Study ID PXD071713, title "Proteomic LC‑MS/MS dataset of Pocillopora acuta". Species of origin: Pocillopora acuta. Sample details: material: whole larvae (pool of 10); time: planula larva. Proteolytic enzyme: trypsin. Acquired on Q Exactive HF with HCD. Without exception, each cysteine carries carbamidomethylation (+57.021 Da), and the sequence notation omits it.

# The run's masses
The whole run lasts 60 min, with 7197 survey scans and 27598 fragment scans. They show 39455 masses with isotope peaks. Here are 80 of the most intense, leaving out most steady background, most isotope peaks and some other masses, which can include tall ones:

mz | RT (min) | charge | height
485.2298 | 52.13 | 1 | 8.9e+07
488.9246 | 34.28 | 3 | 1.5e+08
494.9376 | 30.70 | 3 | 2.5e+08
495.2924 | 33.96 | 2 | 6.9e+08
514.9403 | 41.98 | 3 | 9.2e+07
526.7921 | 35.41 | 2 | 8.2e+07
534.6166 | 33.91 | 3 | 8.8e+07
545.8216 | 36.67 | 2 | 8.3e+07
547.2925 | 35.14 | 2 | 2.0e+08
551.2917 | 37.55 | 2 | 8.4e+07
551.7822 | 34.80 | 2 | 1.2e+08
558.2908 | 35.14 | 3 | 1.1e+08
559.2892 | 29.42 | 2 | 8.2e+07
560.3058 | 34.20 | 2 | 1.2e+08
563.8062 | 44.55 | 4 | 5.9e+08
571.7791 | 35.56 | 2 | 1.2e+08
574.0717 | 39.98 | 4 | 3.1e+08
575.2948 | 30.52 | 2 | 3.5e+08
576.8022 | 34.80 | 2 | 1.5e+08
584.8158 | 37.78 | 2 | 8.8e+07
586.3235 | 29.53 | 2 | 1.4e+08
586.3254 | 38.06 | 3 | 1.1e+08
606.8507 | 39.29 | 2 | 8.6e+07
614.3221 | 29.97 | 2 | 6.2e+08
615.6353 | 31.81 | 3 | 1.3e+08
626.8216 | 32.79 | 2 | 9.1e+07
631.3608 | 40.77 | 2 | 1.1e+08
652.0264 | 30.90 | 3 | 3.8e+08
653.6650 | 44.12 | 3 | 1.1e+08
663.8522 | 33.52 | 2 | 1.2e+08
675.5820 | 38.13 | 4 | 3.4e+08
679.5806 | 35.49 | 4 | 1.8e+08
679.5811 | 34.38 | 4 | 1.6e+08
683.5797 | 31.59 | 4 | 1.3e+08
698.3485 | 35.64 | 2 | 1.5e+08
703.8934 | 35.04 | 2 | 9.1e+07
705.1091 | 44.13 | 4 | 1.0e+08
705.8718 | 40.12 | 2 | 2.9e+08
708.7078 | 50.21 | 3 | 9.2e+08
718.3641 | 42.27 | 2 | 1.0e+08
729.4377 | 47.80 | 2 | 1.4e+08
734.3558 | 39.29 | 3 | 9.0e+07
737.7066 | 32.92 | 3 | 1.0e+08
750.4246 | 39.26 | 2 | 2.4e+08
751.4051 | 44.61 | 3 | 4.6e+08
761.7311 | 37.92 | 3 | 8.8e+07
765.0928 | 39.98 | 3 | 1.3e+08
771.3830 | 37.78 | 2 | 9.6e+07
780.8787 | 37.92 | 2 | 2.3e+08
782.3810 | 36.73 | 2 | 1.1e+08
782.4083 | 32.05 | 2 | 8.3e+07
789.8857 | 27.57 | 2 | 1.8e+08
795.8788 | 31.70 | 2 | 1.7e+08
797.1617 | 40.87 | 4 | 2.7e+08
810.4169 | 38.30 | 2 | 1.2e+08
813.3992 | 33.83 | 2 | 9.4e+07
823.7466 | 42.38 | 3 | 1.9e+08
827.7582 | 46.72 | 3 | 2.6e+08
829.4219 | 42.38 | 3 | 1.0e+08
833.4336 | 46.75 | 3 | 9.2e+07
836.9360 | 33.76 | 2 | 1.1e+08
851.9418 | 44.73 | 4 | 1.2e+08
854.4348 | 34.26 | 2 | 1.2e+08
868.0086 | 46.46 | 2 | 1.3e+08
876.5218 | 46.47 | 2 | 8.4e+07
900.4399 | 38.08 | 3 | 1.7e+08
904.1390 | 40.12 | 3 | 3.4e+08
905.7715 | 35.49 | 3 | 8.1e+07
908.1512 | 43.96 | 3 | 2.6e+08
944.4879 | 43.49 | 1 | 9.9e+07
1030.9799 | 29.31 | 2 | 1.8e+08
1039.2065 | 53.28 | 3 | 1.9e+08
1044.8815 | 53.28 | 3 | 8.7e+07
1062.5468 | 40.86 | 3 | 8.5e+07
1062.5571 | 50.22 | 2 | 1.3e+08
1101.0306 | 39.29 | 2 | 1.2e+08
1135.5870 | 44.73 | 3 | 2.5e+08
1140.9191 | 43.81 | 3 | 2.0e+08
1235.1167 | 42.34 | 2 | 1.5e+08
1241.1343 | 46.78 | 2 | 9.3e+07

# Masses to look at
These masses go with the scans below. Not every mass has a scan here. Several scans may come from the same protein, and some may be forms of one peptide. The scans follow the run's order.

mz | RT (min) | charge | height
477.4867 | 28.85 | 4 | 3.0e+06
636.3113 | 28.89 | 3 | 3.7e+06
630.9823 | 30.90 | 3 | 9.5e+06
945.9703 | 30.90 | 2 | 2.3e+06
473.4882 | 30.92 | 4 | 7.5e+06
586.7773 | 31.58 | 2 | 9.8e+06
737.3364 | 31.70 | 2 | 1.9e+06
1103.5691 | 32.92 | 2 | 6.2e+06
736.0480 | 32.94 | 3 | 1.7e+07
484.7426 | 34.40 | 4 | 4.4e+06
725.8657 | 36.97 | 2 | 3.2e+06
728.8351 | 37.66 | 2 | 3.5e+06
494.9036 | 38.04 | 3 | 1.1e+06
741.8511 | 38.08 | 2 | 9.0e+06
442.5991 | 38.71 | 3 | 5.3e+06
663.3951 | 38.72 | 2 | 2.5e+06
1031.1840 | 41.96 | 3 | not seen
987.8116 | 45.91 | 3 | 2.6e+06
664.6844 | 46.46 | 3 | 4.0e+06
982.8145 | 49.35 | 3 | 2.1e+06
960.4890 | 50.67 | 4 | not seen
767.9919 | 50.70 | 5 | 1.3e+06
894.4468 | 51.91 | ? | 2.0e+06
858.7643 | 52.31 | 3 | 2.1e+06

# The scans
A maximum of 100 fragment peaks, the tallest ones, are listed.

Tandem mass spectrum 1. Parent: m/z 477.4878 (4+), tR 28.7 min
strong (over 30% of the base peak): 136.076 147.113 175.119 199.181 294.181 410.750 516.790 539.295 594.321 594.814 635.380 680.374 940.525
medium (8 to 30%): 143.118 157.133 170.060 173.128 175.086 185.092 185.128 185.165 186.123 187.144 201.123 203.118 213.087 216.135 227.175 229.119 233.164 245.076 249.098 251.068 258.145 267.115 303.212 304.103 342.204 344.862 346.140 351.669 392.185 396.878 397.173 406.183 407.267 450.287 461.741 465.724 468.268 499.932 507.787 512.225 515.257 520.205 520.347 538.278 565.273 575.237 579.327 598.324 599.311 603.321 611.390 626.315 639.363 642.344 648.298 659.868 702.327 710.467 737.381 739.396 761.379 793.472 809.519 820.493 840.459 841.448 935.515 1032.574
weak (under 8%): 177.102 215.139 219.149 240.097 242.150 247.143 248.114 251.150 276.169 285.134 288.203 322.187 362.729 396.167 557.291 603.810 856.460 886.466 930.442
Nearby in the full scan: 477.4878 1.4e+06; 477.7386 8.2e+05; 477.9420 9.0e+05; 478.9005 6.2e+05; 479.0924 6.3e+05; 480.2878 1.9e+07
Best hit: M[+15.9949]FDSSKYPDGKDLLFK
Chance of being right: 0.99
Lower-ranked matches: none close
Source protein: a variant or close relative of Transferrin-like domain-containing protein (PMEA_00034045, A0AAU9XZC4, Pocillopora meandrina)
Peak annotations: imm. Y at 136.076, y(1) at 147.113, a(2) at 267.115, y(2)-H2O at 276.169, y(2) at 294.181, int(DLL) at 342.204, y(9)^3+ at 344.862, b(3)-CH4SO at 346.140, y(3) at 407.267, y(7)^2+ at 410.750, y(8)^2+ at 468.268, y(13)^3+ at 499.932, y(9)-H2O^2+ at 507.787, y(9)^2+ at 516.790, b(5)-CH4SO at 520.205, y(4) at 520.347, y(14)^3+ at 538.278, y(10)^2+ at 598.324, int(PDGKDL) at 626.315, y(5) at 635.380, b(6)-CH4SO at 648.298, y(7) at 820.493, y(8) at 935.515, y(9) at 1032.574
Likely also present: LLQHFITEFKR [z=3] - y(1) at 175.119, b(2) at 227.175, y(2) at 303.212, y(4) at 579.327, b(5) at 639.363, y(5) at 680.374, y(7) at 940.525

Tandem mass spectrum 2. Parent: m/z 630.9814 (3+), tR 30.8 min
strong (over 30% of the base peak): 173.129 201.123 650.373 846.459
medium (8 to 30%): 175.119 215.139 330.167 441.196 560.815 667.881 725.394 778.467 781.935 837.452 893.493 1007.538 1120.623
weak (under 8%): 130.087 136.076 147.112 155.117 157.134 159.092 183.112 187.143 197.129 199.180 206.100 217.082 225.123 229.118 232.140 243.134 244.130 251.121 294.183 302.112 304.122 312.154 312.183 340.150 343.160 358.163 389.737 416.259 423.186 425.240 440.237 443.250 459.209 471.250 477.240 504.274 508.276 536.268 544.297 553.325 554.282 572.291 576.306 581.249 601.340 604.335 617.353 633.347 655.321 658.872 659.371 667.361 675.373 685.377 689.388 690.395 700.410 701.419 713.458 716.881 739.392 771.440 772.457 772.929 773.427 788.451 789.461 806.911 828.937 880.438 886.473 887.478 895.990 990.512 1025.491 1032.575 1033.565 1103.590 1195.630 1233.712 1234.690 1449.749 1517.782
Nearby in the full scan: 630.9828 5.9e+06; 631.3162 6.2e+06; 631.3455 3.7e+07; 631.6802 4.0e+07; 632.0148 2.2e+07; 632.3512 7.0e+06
Against scan 1, the neutral mass is about 16.00 Da lighter. Recurring here: scan 1's y(1), y(2) and y(9).
Best hit: MFDSSKYPDGKDLLFK
Chance of being right: 0.90
Lower-ranked matches: none close
Source protein: a variant or close relative of Transferrin-like domain-containing protein (PMEA_00034045, A0AAU9XZC4, Pocillopora meandrina)
Peak annotations: y(1)-NH3 at 130.087, imm. Y at 136.076, y(1) at 147.112, a(2) at 251.121, y(2) at 294.183, y(9)-NH3^2+ at 508.276, y(14)^2+ at 806.911, y(15)^2+ at 880.438, y(9) at 1032.575, y(10) at 1195.630
Likely also present: TVELDTLLNDKPIQHR [z=3] - y(1) at 175.119, b(2) at 201.123, b(3) at 330.167, y(3) at 440.237, b(4) at 443.250, y(5) at 650.373, y(6) at 778.467, y(7) at 893.493, y(8) at 1007.538, y(9) at 1120.623

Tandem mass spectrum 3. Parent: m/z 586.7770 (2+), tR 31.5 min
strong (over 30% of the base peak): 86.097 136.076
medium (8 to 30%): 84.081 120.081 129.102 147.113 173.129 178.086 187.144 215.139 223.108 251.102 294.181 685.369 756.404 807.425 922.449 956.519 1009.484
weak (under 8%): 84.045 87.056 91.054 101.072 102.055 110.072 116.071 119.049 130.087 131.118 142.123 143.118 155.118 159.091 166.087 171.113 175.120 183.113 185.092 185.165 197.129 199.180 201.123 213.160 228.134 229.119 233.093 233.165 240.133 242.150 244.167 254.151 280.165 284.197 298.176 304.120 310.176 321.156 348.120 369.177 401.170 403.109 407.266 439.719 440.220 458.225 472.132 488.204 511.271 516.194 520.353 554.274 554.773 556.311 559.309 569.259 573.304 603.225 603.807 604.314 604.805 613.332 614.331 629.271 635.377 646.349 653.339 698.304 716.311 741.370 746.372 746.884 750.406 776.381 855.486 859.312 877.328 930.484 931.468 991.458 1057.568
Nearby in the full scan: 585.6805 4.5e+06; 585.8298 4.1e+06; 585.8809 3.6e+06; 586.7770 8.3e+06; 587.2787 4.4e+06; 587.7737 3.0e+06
Best hit: YSDGDDLLFK
Chance of being right: 0.99
Lower-ranked matches: none close
Source protein: Transferrin-like domain-containing protein (PMEA_00034045, A0AAU9XZC4, Pocillopora meandrina)
Peak annotations: imm. K-NH3 at 84.081, imm. L/I at 86.097, imm. F at 120.081, y(1)-H2O at 129.102, y(1)-NH3 at 130.087, imm. Y at 136.076, y(1) at 147.113, int(DL-CO) at 201.123, a(2) at 223.108, int(DL) at 229.119, b(2)-H2O at 233.093, b(2) at 251.102, y(2) at 294.181, b(3)-H2O at 348.120, int(GDDL) at 401.170, int(DGDD) at 403.109, y(3) at 407.266, y(4) at 520.353, y(5) at 635.377, y(6) at 750.406, y(7) at 807.425, y(8) at 922.449, y(9) at 1009.484
Likely also present: ITTVAAYIYR [z=2] - y(1) at 175.120, b(2) at 215.139, y(4) at 614.331, y(5) at 685.369, y(6) at 756.404, y(8) at 956.519, y(9) at 1057.568

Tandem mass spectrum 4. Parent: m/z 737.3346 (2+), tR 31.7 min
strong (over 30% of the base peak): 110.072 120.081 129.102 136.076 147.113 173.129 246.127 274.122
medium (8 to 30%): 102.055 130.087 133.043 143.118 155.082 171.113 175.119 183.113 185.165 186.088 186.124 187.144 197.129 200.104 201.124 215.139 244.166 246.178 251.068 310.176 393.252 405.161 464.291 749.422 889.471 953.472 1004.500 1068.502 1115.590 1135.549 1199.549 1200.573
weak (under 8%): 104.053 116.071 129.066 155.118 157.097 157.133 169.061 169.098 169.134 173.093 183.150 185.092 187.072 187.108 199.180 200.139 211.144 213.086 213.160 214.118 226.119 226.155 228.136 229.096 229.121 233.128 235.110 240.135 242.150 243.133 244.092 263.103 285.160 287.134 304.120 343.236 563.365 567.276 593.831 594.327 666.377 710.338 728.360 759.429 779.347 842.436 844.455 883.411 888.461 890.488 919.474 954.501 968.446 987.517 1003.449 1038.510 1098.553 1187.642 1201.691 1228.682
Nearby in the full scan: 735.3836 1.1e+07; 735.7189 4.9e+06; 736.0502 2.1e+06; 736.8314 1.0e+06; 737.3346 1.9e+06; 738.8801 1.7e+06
Best hit: CLMDGM[+15.9949]GEVAFVK as its M+1 isotope
Chance of being right: 0.99
Lower-ranked matches: none close
Source protein: Transferrin-like domain-containing protein (PMEA_00034045, A0AAU9XZC4, Pocillopora meandrina)
Peak annotations: imm. E at 102.055, imm. M at 104.053, imm. F at 120.081, y(1)-H2O at 129.102, y(1)-NH3 at 130.087, a(1) at 133.043, y(1) at 147.113, a(2) at 246.127, y(2) at 246.178, b(2) at 274.122, y(3) at 393.252, b(3) at 405.161, y(4) at 464.291, y(5) at 563.365, y(7) at 749.422, y(9) at 953.472, y(10)-CH4SO at 1004.500, y(10) at 1068.502, y(11)-CH4SO at 1135.549, y(11) at 1199.549

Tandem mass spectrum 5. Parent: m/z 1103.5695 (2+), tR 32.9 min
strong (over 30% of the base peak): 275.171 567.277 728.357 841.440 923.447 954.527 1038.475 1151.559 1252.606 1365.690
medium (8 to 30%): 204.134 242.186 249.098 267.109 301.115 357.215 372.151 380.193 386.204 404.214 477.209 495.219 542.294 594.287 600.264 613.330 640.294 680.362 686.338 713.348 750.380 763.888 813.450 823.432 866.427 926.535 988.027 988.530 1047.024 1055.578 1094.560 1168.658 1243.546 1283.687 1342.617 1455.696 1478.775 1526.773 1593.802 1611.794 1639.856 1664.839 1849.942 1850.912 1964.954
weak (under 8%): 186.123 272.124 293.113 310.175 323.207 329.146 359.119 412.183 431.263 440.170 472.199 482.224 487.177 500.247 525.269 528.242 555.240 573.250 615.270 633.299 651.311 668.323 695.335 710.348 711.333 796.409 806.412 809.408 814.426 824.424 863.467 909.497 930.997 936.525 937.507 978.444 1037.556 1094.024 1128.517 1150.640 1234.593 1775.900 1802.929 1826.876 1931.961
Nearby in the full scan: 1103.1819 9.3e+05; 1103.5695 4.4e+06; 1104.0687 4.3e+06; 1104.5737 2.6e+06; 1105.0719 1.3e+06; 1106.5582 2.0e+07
Best hit: IKDGQADLITLDGGEIYEAGK
Chance of being right: 0.99
Lower-ranked matches: none close
Source protein: Transferrin-like domain-containing protein (PMEA_00034045, A0AAU9XZC4, Pocillopora meandrina)
Peak annotations: y(2)-H2O at 186.123, y(2) at 204.134, b(2) at 242.186, y(3) at 275.171, int(YE) at 293.113, int(DGQ) at 301.115, b(3) at 357.215, int(DGGE) at 359.119, int(DGQA) at 372.151, y(4)-H2O at 386.204, y(4) at 404.214, b(5)-NH3 at 525.269, b(5) at 542.294, y(5) at 567.277, b(6) at 613.330, y(6) at 680.362, b(7)-H2O at 710.348, b(7)-NH3 at 711.333, b(7) at 728.357, b(15)^2+ at 763.888, y(7) at 809.408, a(8) at 813.450, b(8)-H2O at 823.432, b(8) at 841.440, y(8) at 866.427, y(9) at 923.447, a(9) at 926.535, b(9)-H2O at 936.525, b(9)-NH3 at 937.507, b(9) at 954.527, b(10)-H2O at 1037.556, y(10) at 1038.475, y(20)^2+ at 1047.024, b(10) at 1055.578, prec-H2O^2+ at 1094.560, b(11)-H2O at 1150.640, y(11) at 1151.559, b(11) at 1168.658, y(12)-H2O at 1234.593, y(12) at 1252.606, b(12) at 1283.687, y(13) at 1365.690, y(14) at 1478.775, b(15) at 1526.773, y(15) at 1593.802, b(16) at 1639.856, y(16) at 1664.839, b(17) at 1802.929, b(18) at 1931.961, y(19) at 1964.954

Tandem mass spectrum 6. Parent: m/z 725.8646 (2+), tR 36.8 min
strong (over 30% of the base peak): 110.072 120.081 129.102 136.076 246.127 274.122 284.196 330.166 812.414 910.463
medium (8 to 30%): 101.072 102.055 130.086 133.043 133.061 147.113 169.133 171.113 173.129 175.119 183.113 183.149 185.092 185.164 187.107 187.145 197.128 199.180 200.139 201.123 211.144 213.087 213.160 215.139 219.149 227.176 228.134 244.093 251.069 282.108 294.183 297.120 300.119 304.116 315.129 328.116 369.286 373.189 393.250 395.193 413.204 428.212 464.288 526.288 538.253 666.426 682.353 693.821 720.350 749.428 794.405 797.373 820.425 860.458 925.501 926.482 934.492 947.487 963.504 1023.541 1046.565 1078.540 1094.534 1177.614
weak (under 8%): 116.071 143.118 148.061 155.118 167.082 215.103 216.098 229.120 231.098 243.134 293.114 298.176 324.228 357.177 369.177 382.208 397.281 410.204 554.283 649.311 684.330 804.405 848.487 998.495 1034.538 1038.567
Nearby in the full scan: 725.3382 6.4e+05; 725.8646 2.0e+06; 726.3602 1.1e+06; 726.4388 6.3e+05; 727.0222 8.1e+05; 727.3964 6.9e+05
Best hit: CLVDDVGEVAFVK
Chance of being right: 0.99
Lower-ranked matches: none close
Source protein: a variant or close relative of Transferrin-like domain-containing protein (PMEA_00034045, A0AAU9XZC4, Pocillopora meandrina)
Peak annotations: imm. E at 102.055, imm. F at 120.081, y(1)-H2O at 129.102, y(1)-NH3 at 130.086, a(1) at 133.043, y(1) at 147.113, a(2) at 246.127, b(2) at 274.122, int(GEVA) at 357.177, b(3) at 373.189, y(3) at 393.250, y(4) at 464.288, y(7) at 749.428, y(8) at 848.487, y(9) at 963.504, y(10) at 1078.540, y(11) at 1177.614

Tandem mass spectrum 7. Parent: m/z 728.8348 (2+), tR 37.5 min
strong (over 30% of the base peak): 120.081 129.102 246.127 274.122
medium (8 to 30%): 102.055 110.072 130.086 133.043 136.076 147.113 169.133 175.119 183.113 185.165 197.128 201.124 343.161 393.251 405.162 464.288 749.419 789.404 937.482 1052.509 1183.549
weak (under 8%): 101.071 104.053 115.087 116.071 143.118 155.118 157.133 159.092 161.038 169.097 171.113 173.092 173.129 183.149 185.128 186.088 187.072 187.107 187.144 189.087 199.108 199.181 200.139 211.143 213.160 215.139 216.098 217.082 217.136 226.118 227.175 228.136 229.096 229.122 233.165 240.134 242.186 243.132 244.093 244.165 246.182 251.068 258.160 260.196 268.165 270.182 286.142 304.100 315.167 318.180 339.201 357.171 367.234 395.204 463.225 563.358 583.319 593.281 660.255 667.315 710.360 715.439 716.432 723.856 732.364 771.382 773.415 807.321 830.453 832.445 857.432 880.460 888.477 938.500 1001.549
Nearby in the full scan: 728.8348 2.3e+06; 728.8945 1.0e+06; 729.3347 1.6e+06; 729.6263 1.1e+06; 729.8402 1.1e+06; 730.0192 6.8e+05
Best hit: CLMDGMGEVAFVK
Chance of being right: 0.99
Lower-ranked matches: none close
Source protein: Transferrin-like domain-containing protein (PMEA_00034045, A0AAU9XZC4, Pocillopora meandrina)
Peak annotations: imm. E at 102.055, imm. M at 104.053, imm. F at 120.081, y(1)-H2O at 129.102, y(1)-NH3 at 130.086, a(1) at 133.043, int(VA-CO) at 143.118, y(1) at 147.113, int(VA) at 171.113, int(GE) at 187.072, a(2) at 246.127, y(2) at 246.182, b(2) at 274.122, int(GEV) at 286.142, int(VAF) at 318.180, y(3) at 393.251, b(3) at 405.162, y(4) at 464.288, y(5) at 563.358, y(7) at 749.419, y(8) at 880.460, y(9) at 937.482, y(10) at 1052.509, y(11) at 1183.549

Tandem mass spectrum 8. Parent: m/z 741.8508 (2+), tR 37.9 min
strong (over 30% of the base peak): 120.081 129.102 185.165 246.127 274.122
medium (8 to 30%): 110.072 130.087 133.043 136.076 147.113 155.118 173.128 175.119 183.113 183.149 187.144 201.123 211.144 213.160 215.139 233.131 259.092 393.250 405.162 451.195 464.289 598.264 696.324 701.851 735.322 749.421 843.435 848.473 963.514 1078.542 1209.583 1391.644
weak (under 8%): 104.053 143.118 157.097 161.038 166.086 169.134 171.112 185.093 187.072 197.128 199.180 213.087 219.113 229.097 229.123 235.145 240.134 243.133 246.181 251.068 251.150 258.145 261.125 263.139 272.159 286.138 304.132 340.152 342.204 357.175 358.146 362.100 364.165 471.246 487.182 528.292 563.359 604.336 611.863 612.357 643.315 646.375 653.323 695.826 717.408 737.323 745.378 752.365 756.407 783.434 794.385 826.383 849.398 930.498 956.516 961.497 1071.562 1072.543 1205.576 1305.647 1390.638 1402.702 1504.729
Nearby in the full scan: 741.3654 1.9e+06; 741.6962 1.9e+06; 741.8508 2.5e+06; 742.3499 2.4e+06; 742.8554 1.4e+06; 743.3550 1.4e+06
Best hit: CLMDDVGEVAFVK
Chance of being right: 0.99
Lower-ranked matches: none close
Source protein: Transferrin-like domain-containing protein (PMEA_00034045, A0AAU9XZC4, Pocillopora meandrina)
Peak annotations: imm. M at 104.053, imm. F at 120.081, y(1)-H2O at 129.102, y(1)-NH3 at 130.087, a(1) at 133.043, y(1) at 147.113, a(2) at 246.127, y(2) at 246.181, b(2) at 274.122, int(VGE) at 286.138, int(GEVA) at 357.175, int(MDD) at 362.100, y(3) at 393.250, b(3) at 405.162, y(4) at 464.289, y(5) at 563.359, y(12)-NH3^2+ at 653.323, y(7) at 749.421, y(9) at 963.514, y(10) at 1078.542, y(11) at 1209.583, y(12)-NH3 at 1305.647
Likely also present: VIEEVM[+15.9949]IGEDQLLHFSGCK [z=3] - b(2) at 213.160, b(3) at 342.204, y(3) at 364.165, y(4) at 451.195, b(4) at 471.246, y(5) at 598.264, y(6) at 735.322, y(8) at 961.497, y(12) at 1390.638

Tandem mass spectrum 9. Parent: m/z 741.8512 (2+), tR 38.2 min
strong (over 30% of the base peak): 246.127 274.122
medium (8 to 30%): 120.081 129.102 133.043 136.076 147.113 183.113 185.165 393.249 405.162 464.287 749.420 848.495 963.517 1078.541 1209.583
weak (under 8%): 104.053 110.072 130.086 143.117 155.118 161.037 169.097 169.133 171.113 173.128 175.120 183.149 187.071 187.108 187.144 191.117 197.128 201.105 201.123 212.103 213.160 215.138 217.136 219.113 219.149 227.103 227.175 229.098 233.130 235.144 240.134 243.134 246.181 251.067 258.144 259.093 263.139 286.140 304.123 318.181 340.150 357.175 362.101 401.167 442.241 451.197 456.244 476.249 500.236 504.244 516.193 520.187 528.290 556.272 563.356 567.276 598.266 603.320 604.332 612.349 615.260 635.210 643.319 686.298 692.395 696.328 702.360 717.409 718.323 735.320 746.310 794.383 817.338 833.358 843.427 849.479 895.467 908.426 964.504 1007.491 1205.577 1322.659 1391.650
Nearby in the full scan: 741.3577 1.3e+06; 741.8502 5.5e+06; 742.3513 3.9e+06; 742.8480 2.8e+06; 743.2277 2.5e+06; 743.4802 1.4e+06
The same precursor as scan 8 and at about the same time. Recurring here: that scan's y(2), y(3), y(4), y(5), y(7), y(9), y(10) and y(11).
Best hit: CLMDDVGEVAFVK
Chance of being right: 0.99
Lower-ranked matches: none close
Source protein: Transferrin-like domain-containing protein (PMEA_00034045, A0AAU9XZC4, Pocillopora meandrina)
Peak annotations: imm. M at 104.053, imm. F at 120.081, y(1)-H2O at 129.102, y(1)-NH3 at 130.086, a(1) at 133.043, int(VA-CO) at 143.117, y(1) at 147.113, int(VA) at 171.113, int(GE) at 187.071, int(AF-CO) at 191.117, int(AF) at 219.113, a(2) at 246.127, y(2) at 246.181, b(2) at 274.122, int(VGE) at 286.140, int(VAF) at 318.181, int(GEVA) at 357.175, int(MDD) at 362.101, y(3) at 393.249, int(DVGE) at 401.167, b(3) at 405.162, y(4) at 464.287, b(4) at 520.187, y(5) at 563.356, b(5) at 635.210, y(6) at 692.395, y(7) at 749.420, y(8) at 848.495, y(9) at 963.517, y(10) at 1078.541, y(11) at 1209.583, y(12) at 1322.659

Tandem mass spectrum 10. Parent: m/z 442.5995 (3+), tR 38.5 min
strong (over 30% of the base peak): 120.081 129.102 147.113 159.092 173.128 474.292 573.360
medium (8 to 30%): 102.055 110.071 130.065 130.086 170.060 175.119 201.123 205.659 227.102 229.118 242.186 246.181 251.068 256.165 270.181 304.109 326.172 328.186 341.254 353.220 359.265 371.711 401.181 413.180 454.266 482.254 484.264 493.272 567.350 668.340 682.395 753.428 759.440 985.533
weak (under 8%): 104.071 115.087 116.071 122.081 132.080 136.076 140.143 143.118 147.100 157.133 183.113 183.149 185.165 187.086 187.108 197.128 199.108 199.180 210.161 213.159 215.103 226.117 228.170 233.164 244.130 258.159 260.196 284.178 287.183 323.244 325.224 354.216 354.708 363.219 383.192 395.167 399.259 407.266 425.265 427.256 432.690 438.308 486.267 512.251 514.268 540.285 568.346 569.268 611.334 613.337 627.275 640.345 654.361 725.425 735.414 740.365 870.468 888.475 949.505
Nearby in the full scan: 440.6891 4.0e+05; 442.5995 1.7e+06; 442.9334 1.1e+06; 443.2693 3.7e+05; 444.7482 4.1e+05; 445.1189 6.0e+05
Best hit: LKVPEWVDLVK
Chance of being right: 0.99
Lower-ranked matches: none close
Source protein: 40S ribosomal protein S19 (pdam_00014285, A0A3M6V4U8, Pocillopora damicornis)
Peak annotations: imm. E at 102.055, y(1)-H2O at 129.102, y(1)-NH3 at 130.086, y(1) at 147.113, imm. W at 159.092, int(LV-CO) at 185.165, int(VD-CO) at 187.108, int(VP) at 197.128, int(PE-CO) at 199.108, int(DL-CO) at 201.123, int(LV) at 213.159, int(VD) at 215.103, int(PE) at 227.102, y(2)-H2O at 228.170, int(DL) at 229.118, b(2) at 242.186, y(2) at 246.181, b(5)^2+ at 284.178, y(5)^2+ at 287.183, b(3)-H2O at 323.244, int(KVP) at 325.224, int(VPE) at 326.172, int(VDL) at 328.186, b(3) at 341.254, y(3) at 359.265, y(6)-NH3^2+ at 371.711, int(WVD) at 401.181, int(PEW) at 413.180, int(VDLV) at 427.256, b(4) at 438.308, int(KVPE) at 454.266, y(4) at 474.292, b(8)^2+ at 484.264, y(8)^2+ at 493.272, int(VPEW) at 512.251, int(WVDL) at 514.268, b(5) at 567.350, y(5) at 573.360, int(PEWVD) at 627.275, b(6)-H2O at 735.414, int(PEWVDL) at 740.365, b(6) at 753.428, y(6) at 759.440, y(7)-H2O at 870.468, y(7) at 888.475, b(8)-H2O at 949.505, y(8) at 985.533

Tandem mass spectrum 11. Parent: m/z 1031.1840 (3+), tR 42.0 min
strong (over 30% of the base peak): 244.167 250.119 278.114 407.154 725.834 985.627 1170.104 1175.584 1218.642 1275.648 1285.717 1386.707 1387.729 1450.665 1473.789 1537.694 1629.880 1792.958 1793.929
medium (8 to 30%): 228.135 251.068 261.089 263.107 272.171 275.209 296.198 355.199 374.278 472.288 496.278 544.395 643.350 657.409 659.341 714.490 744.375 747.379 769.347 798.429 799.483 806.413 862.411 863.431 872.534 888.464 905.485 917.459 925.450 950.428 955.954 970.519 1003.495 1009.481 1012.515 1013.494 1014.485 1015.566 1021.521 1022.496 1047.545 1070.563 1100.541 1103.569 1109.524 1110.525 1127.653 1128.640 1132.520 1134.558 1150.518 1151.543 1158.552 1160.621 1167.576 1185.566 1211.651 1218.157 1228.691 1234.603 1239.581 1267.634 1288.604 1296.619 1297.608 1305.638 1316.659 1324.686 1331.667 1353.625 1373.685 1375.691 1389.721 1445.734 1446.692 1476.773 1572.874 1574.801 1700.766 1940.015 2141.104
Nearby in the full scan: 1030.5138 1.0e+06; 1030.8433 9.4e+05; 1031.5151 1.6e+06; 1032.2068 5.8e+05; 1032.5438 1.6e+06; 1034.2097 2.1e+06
Best hit: NYEM[+15.9949]TPVVAEFYGVSTGTSYYAVAVVKK as its M+2 isotope
Chance of being right: 0.98
Lower-ranked matches: none close
Source protein: Transferrin-like domain-containing protein (PMEA_00034045, A0AAU9XZC4, Pocillopora meandrina)
Peak annotations: a(2) at 250.119, b(2)-NH3 at 261.089, y(2) at 275.209, b(2) at 278.114, int(PVV) at 296.198, y(3) at 374.278, b(3) at 407.154, int(PVVAE) at 496.278, y(12)^2+ at 643.350, y(7) at 714.490, y(17)-NH3^2+ at 888.464, b(8) at 950.428, y(18)^2+ at 970.519, y(20)^2+ at 1070.563, y(10) at 1127.653, b(10)-H2O at 1132.520, b(10) at 1150.518, y(22)-H2O^2+ at 1160.621, y(11)-NH3 at 1211.651, y(23)^2+ at 1218.157, y(11) at 1228.691, y(12) at 1285.717, y(14) at 1473.789, y(15) at 1572.874, y(16) at 1629.880, y(17) at 1792.958, y(18) at 1940.015

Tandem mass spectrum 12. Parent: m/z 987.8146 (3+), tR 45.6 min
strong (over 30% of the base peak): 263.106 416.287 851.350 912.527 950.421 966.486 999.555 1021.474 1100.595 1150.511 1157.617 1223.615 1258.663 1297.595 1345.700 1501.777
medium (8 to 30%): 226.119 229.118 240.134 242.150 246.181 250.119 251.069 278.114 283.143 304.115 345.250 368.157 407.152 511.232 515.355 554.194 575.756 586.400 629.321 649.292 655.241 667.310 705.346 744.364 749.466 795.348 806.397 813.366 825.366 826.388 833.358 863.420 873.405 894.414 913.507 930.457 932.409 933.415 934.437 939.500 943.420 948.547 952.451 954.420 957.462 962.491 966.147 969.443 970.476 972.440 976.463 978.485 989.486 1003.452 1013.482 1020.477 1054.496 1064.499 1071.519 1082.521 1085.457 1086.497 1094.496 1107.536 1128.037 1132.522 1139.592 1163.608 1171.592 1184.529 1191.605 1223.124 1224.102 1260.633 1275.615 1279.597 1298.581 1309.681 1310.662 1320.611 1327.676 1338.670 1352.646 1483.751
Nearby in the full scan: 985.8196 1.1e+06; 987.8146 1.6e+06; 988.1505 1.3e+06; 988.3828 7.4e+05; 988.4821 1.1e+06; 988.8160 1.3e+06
Best hit: NYEM[+15.9949]TPVVAEFYGVSTGTSYYAVAVVK
Chance of being right: 0.99
Lower-ranked matches: none close
Source protein: Transferrin-like domain-containing protein (PMEA_00034045, A0AAU9XZC4, Pocillopora meandrina)
Peak annotations: int(AVA) at 242.150, y(2) at 246.181, a(2) at 250.119, b(2) at 278.114, y(3) at 345.250, b(3) at 407.152, y(4) at 416.287, y(5) at 515.355, b(4) at 554.194, y(6) at 586.400, b(5) at 655.241, y(7) at 749.466, b(7)-H2O at 833.358, b(7) at 851.350, y(8) at 912.527, b(8)-H2O at 932.409, b(8)-NH3 at 933.415, b(8) at 950.421, y(18)-NH3^2+ at 962.491, prec-CH4SO^3+ at 966.486, y(9) at 999.555, b(9)-H2O at 1003.452, b(9) at 1021.474, y(10) at 1100.595, y(11)-H2O at 1139.592, b(10) at 1150.511, y(11) at 1157.617, y(12) at 1258.663, b(11) at 1297.595, y(13)-H2O at 1327.676, y(13) at 1345.700, y(15)-H2O at 1483.751, y(15) at 1501.777

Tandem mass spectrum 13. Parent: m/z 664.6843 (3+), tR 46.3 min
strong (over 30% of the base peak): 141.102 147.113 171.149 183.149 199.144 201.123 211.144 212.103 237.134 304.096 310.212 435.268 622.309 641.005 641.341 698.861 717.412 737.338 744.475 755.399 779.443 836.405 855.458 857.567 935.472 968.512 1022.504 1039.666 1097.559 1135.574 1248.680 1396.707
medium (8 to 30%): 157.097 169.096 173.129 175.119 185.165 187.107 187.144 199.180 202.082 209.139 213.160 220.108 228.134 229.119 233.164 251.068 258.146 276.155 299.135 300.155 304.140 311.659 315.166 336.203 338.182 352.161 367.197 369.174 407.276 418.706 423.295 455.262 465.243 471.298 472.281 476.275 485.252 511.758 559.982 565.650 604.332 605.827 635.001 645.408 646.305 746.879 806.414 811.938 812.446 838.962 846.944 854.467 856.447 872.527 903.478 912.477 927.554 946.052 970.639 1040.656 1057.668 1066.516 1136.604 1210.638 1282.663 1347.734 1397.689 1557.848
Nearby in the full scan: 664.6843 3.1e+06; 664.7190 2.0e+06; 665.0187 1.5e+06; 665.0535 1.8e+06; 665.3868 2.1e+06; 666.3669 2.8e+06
Best hit: APNSLLDALENHLQSLEK
Chance of being right: 0.99
Lower-ranked matches: none close
Source protein: ENTH domain-containing protein (pdam_00003970, A0A3M6TE87, Pocillopora damicornis)
Peak annotations: a(2) at 141.102, y(1) at 147.113, b(2) at 169.096, y(2)-H2O at 258.146, y(2) at 276.155, int(PNS) at 299.135, int(LDA) at 300.155, int(NSL) at 315.166, b(4)-H2O at 352.161, b(5)-H2O at 465.243, y(4) at 476.275, y(5) at 604.332, y(10)^2+ at 605.827, y(17)^3+ at 641.005, y(11)^2+ at 641.341, y(12)^2+ at 698.861, y(6) at 717.412, y(13)-NH3^2+ at 746.879, y(13)^2+ at 755.399, y(14)^2+ at 811.938, y(14)^2+ iso1 at 812.446, y(15)-NH3^2+ at 846.944, y(7) at 854.467, y(15)^2+ at 855.458, y(16)-H2O^2+ at 903.478, y(16)^2+ at 912.477, y(8) at 968.512, y(9) at 1097.559, y(10) at 1210.638, y(12) at 1396.707
Likely also present: VVVHPIVLLSVVDHFYR [z=3] - y(1) at 175.119, b(2) at 199.144, y(2) at 338.182, b(4) at 435.268, y(3) at 485.252, y(4) at 622.309, b(6) at 645.408, y(5) at 737.338, b(7) at 744.475, y(6) at 836.405, y(7) at 935.472, b(9) at 970.639, y(8) at 1022.504, y(10) at 1248.680, y(11) at 1347.734

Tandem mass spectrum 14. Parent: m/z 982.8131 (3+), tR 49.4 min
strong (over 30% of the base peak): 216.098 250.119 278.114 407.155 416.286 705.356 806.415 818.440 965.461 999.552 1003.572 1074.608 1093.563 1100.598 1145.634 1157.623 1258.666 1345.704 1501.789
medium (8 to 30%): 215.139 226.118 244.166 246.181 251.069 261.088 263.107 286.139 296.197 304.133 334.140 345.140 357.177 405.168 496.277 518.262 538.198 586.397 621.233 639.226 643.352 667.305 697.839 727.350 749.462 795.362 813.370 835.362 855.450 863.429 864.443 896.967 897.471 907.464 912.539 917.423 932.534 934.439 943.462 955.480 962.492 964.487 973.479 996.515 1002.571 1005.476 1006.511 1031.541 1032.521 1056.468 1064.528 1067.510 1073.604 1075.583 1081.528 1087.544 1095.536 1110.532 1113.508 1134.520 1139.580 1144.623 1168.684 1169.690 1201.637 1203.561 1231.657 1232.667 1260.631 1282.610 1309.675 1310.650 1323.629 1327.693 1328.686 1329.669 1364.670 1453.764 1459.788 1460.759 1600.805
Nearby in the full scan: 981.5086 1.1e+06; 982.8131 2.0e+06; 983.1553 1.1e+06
Best hit: NYEMTPVVAEFYGVSTGTSYYAVAVVK as its M+1 isotope
Chance of being right: 0.99
Lower-ranked matches: none close
Source protein: Transferrin-like domain-containing protein (PMEA_00034045, A0AAU9XZC4, Pocillopora meandrina)
Peak annotations: y(2) at 246.181, a(2) at 250.119, b(2)-NH3 at 261.088, b(2) at 278.114, int(PVV) at 296.197, b(3) at 407.155, y(4) at 416.286, int(PVVAE) at 496.277, b(4) at 538.198, y(6) at 586.397, b(5)-H2O at 621.233, y(7) at 749.462, b(7) at 835.362, y(17)-H2O^2+ at 897.471, b(8)-NH3 at 917.423, b(8) at 934.439, y(9) at 999.552, b(9) at 1005.476, y(19)^2+ at 1006.511, y(10) at 1100.598, b(10) at 1134.520, y(11) at 1157.623, y(12) at 1258.666, y(13)-H2O at 1327.693, y(13)-NH3 at 1328.686, y(13) at 1345.704, y(15) at 1501.789

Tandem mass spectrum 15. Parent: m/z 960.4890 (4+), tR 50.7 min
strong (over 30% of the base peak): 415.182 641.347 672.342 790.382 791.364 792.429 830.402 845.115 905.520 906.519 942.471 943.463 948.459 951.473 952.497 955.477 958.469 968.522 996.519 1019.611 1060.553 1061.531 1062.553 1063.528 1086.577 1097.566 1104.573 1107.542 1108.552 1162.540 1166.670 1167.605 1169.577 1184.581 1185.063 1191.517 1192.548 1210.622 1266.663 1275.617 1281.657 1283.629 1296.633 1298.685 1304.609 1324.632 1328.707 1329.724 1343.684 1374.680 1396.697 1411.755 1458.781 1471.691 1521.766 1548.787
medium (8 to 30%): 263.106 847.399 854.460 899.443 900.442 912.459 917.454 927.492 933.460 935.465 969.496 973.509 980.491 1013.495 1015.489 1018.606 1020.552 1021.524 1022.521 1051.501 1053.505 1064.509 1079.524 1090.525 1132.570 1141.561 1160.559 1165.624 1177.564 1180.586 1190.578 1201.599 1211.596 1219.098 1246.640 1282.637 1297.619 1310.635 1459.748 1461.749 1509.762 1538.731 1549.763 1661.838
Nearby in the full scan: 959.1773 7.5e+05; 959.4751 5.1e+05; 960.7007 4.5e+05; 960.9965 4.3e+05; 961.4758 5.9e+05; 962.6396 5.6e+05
Best hit: VAEDVGFDKDDIPDLSKAPNSLLDALENHLQSLEK as its M+3 isotope
Chance of being right: 0.90
Lower-ranked matches: none close
Source protein: ENTH domain-containing protein (pdam_00003970, A0A3M6TE87, Pocillopora damicornis)
Peak annotations: b(4) at 415.182, y(11)^2+ at 641.347, y(7) at 854.460, b(9)-H2O at 943.463, y(8)-NH3 at 951.473, y(17)-NH3^2+ at 952.497, prec-NH3^4+ at 955.477, b(18)^2+ at 958.469, y(8) at 968.522, y(18)^2+ at 996.519, y(19)^2+ at 1060.553, y(9) at 1097.566, b(21)^2+ at 1107.542, b(11) at 1191.517, y(10) at 1210.622, b(23)-H2O^2+ at 1211.596, y(23)^2+ at 1266.663, y(11) at 1281.657, b(12) at 1304.609, y(12) at 1396.697, y(13) at 1509.762, y(30)^2+ at 1661.838

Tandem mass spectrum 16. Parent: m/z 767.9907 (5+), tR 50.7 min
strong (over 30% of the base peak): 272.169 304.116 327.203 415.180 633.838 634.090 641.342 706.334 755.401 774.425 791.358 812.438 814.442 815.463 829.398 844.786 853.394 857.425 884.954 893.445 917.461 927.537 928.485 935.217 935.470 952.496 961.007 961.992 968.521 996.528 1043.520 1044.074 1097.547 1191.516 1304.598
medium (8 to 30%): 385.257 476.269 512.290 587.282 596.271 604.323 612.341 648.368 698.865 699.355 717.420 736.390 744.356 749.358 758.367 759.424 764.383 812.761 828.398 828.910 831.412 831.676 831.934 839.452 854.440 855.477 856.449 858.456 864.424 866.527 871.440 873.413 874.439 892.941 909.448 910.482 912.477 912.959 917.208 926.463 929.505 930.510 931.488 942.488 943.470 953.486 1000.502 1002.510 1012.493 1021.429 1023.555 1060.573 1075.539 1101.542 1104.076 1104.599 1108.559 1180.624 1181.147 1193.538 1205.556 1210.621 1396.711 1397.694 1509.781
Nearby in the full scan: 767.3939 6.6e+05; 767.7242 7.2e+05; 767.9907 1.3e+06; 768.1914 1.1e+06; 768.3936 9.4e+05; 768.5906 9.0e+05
Against scan 13, this peptide measures about 1843.89 Da heavier. Shared peaks include scan 13's y(8), y(9), y(10), y(11)^2+, y(12), y(12)^2+, y(13)^2+ and y(16)^2+.
Best hit: VAEDVGFDKDDIPDLSKAPNSLLDALENHLQSLEK
Chance of being right: 0.99
Lower-ranked matches: none close
Source protein: ENTH domain-containing protein (pdam_00003970, A0A3M6TE87, Pocillopora damicornis)
Peak annotations: b(4) at 415.180, y(4) at 476.269, b(11)^2+ at 596.271, y(5) at 604.323, y(11)^2+ at 641.342, y(12)^2+ at 698.865, y(6) at 717.420, y(20)^3+ at 736.390, y(13)^2+ at 755.401, prec-H2O^5+ at 764.383, y(22)^3+ at 812.438, y(23)^3+ at 844.786, y(16)^2+ at 912.477, b(9)-H2O at 943.470, y(17)-NH3^2+ at 952.496, y(17)^2+ at 961.007, y(8) at 968.521, y(18)^2+ at 996.528, y(19)^2+ at 1060.573, y(9) at 1097.547, y(20)^2+ at 1104.076, b(11) at 1191.516, y(10) at 1210.621, b(12) at 1304.598, y(12) at 1396.711, y(13) at 1509.781

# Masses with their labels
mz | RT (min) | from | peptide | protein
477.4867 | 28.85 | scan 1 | M[+15.9949]FDSSKYPDGKDLLFK | a variant or close relative of Transferrin-like domain-containing protein (A0AAU9XZC4)
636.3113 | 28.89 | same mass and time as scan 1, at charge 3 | M[+15.9949]FDSSKYPDGKDLLFK | a variant or close relative of Transferrin-like domain-containing protein (A0AAU9XZC4)
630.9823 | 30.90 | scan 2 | MFDSSKYPDGKDLLFK | a variant or close relative of Transferrin-like domain-containing protein (A0AAU9XZC4)
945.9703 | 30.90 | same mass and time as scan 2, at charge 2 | MFDSSKYPDGKDLLFK | a variant or close relative of Transferrin-like domain-containing protein (A0AAU9XZC4)
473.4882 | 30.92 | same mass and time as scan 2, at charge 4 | MFDSSKYPDGKDLLFK | a variant or close relative of Transferrin-like domain-containing protein (A0AAU9XZC4)
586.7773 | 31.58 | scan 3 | YSDGDDLLFK | Transferrin-like domain-containing protein (A0AAU9XZC4)
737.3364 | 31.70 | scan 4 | CLMDGM[+15.9949]GEVAFVK as its M+1 isotope | Transferrin-like domain-containing protein (A0AAU9XZC4)
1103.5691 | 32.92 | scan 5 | IKDGQADLITLDGGEIYEAGK | Transferrin-like domain-containing protein (A0AAU9XZC4)
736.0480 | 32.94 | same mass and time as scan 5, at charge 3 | IKDGQADLITLDGGEIYEAGK | Transferrin-like domain-containing protein (A0AAU9XZC4)
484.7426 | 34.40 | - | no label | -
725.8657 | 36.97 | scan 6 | CLVDDVGEVAFVK | a variant or close relative of Transferrin-like domain-containing protein (A0AAU9XZC4)
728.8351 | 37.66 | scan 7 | CLMDGMGEVAFVK | Transferrin-like domain-containing protein (A0AAU9XZC4)
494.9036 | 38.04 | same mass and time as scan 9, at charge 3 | CLMDDVGEVAFVK | Transferrin-like domain-containing protein (A0AAU9XZC4)
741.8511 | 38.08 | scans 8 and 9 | CLMDDVGEVAFVK | Transferrin-like domain-containing protein (A0AAU9XZC4)
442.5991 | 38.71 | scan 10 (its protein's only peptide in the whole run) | LKVPEWVDLVK | 40S ribosomal protein S19 (A0A3M6V4U8) (rests on one peptide)
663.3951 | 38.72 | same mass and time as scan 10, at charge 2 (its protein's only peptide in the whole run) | LKVPEWVDLVK | 40S ribosomal protein S19 (A0A3M6V4U8) (rests on one peptide)
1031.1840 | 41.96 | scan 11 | NYEM[+15.9949]TPVVAEFYGVSTGTSYYAVAVVKK as its M+2 isotope | Transferrin-like domain-containing protein (A0AAU9XZC4)
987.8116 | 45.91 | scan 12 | NYEM[+15.9949]TPVVAEFYGVSTGTSYYAVAVVK | Transferrin-like domain-containing protein (A0AAU9XZC4)
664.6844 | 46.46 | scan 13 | APNSLLDALENHLQSLEK | ENTH domain-containing protein (A0A3M6TE87)
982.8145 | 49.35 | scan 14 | NYEMTPVVAEFYGVSTGTSYYAVAVVK as its M+1 isotope | Transferrin-like domain-containing protein (A0AAU9XZC4)
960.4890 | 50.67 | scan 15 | VAEDVGFDKDDIPDLSKAPNSLLDALENHLQSLEK as its M+3 isotope | ENTH domain-containing protein (A0A3M6TE87)
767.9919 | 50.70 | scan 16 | VAEDVGFDKDDIPDLSKAPNSLLDALENHLQSLEK | ENTH domain-containing protein (A0A3M6TE87)
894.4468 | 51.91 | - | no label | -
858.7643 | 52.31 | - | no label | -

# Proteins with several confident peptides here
- Scans 1, 2, 3, 4, 5, 6, 7, 8, 9, 11, 12 and 14: 8 peptides of Transferrin-like domain-containing protein (PMEA_00034045, A0AAU9XZC4, Pocillopora meandrina) or of its close relatives.
- Scans 13, 15 and 16: 2 peptides of ENTH domain-containing protein (pdam_00003970, A0A3M6TE87, Pocillopora damicornis). These scans cover residues 251-285 of its 643 residues.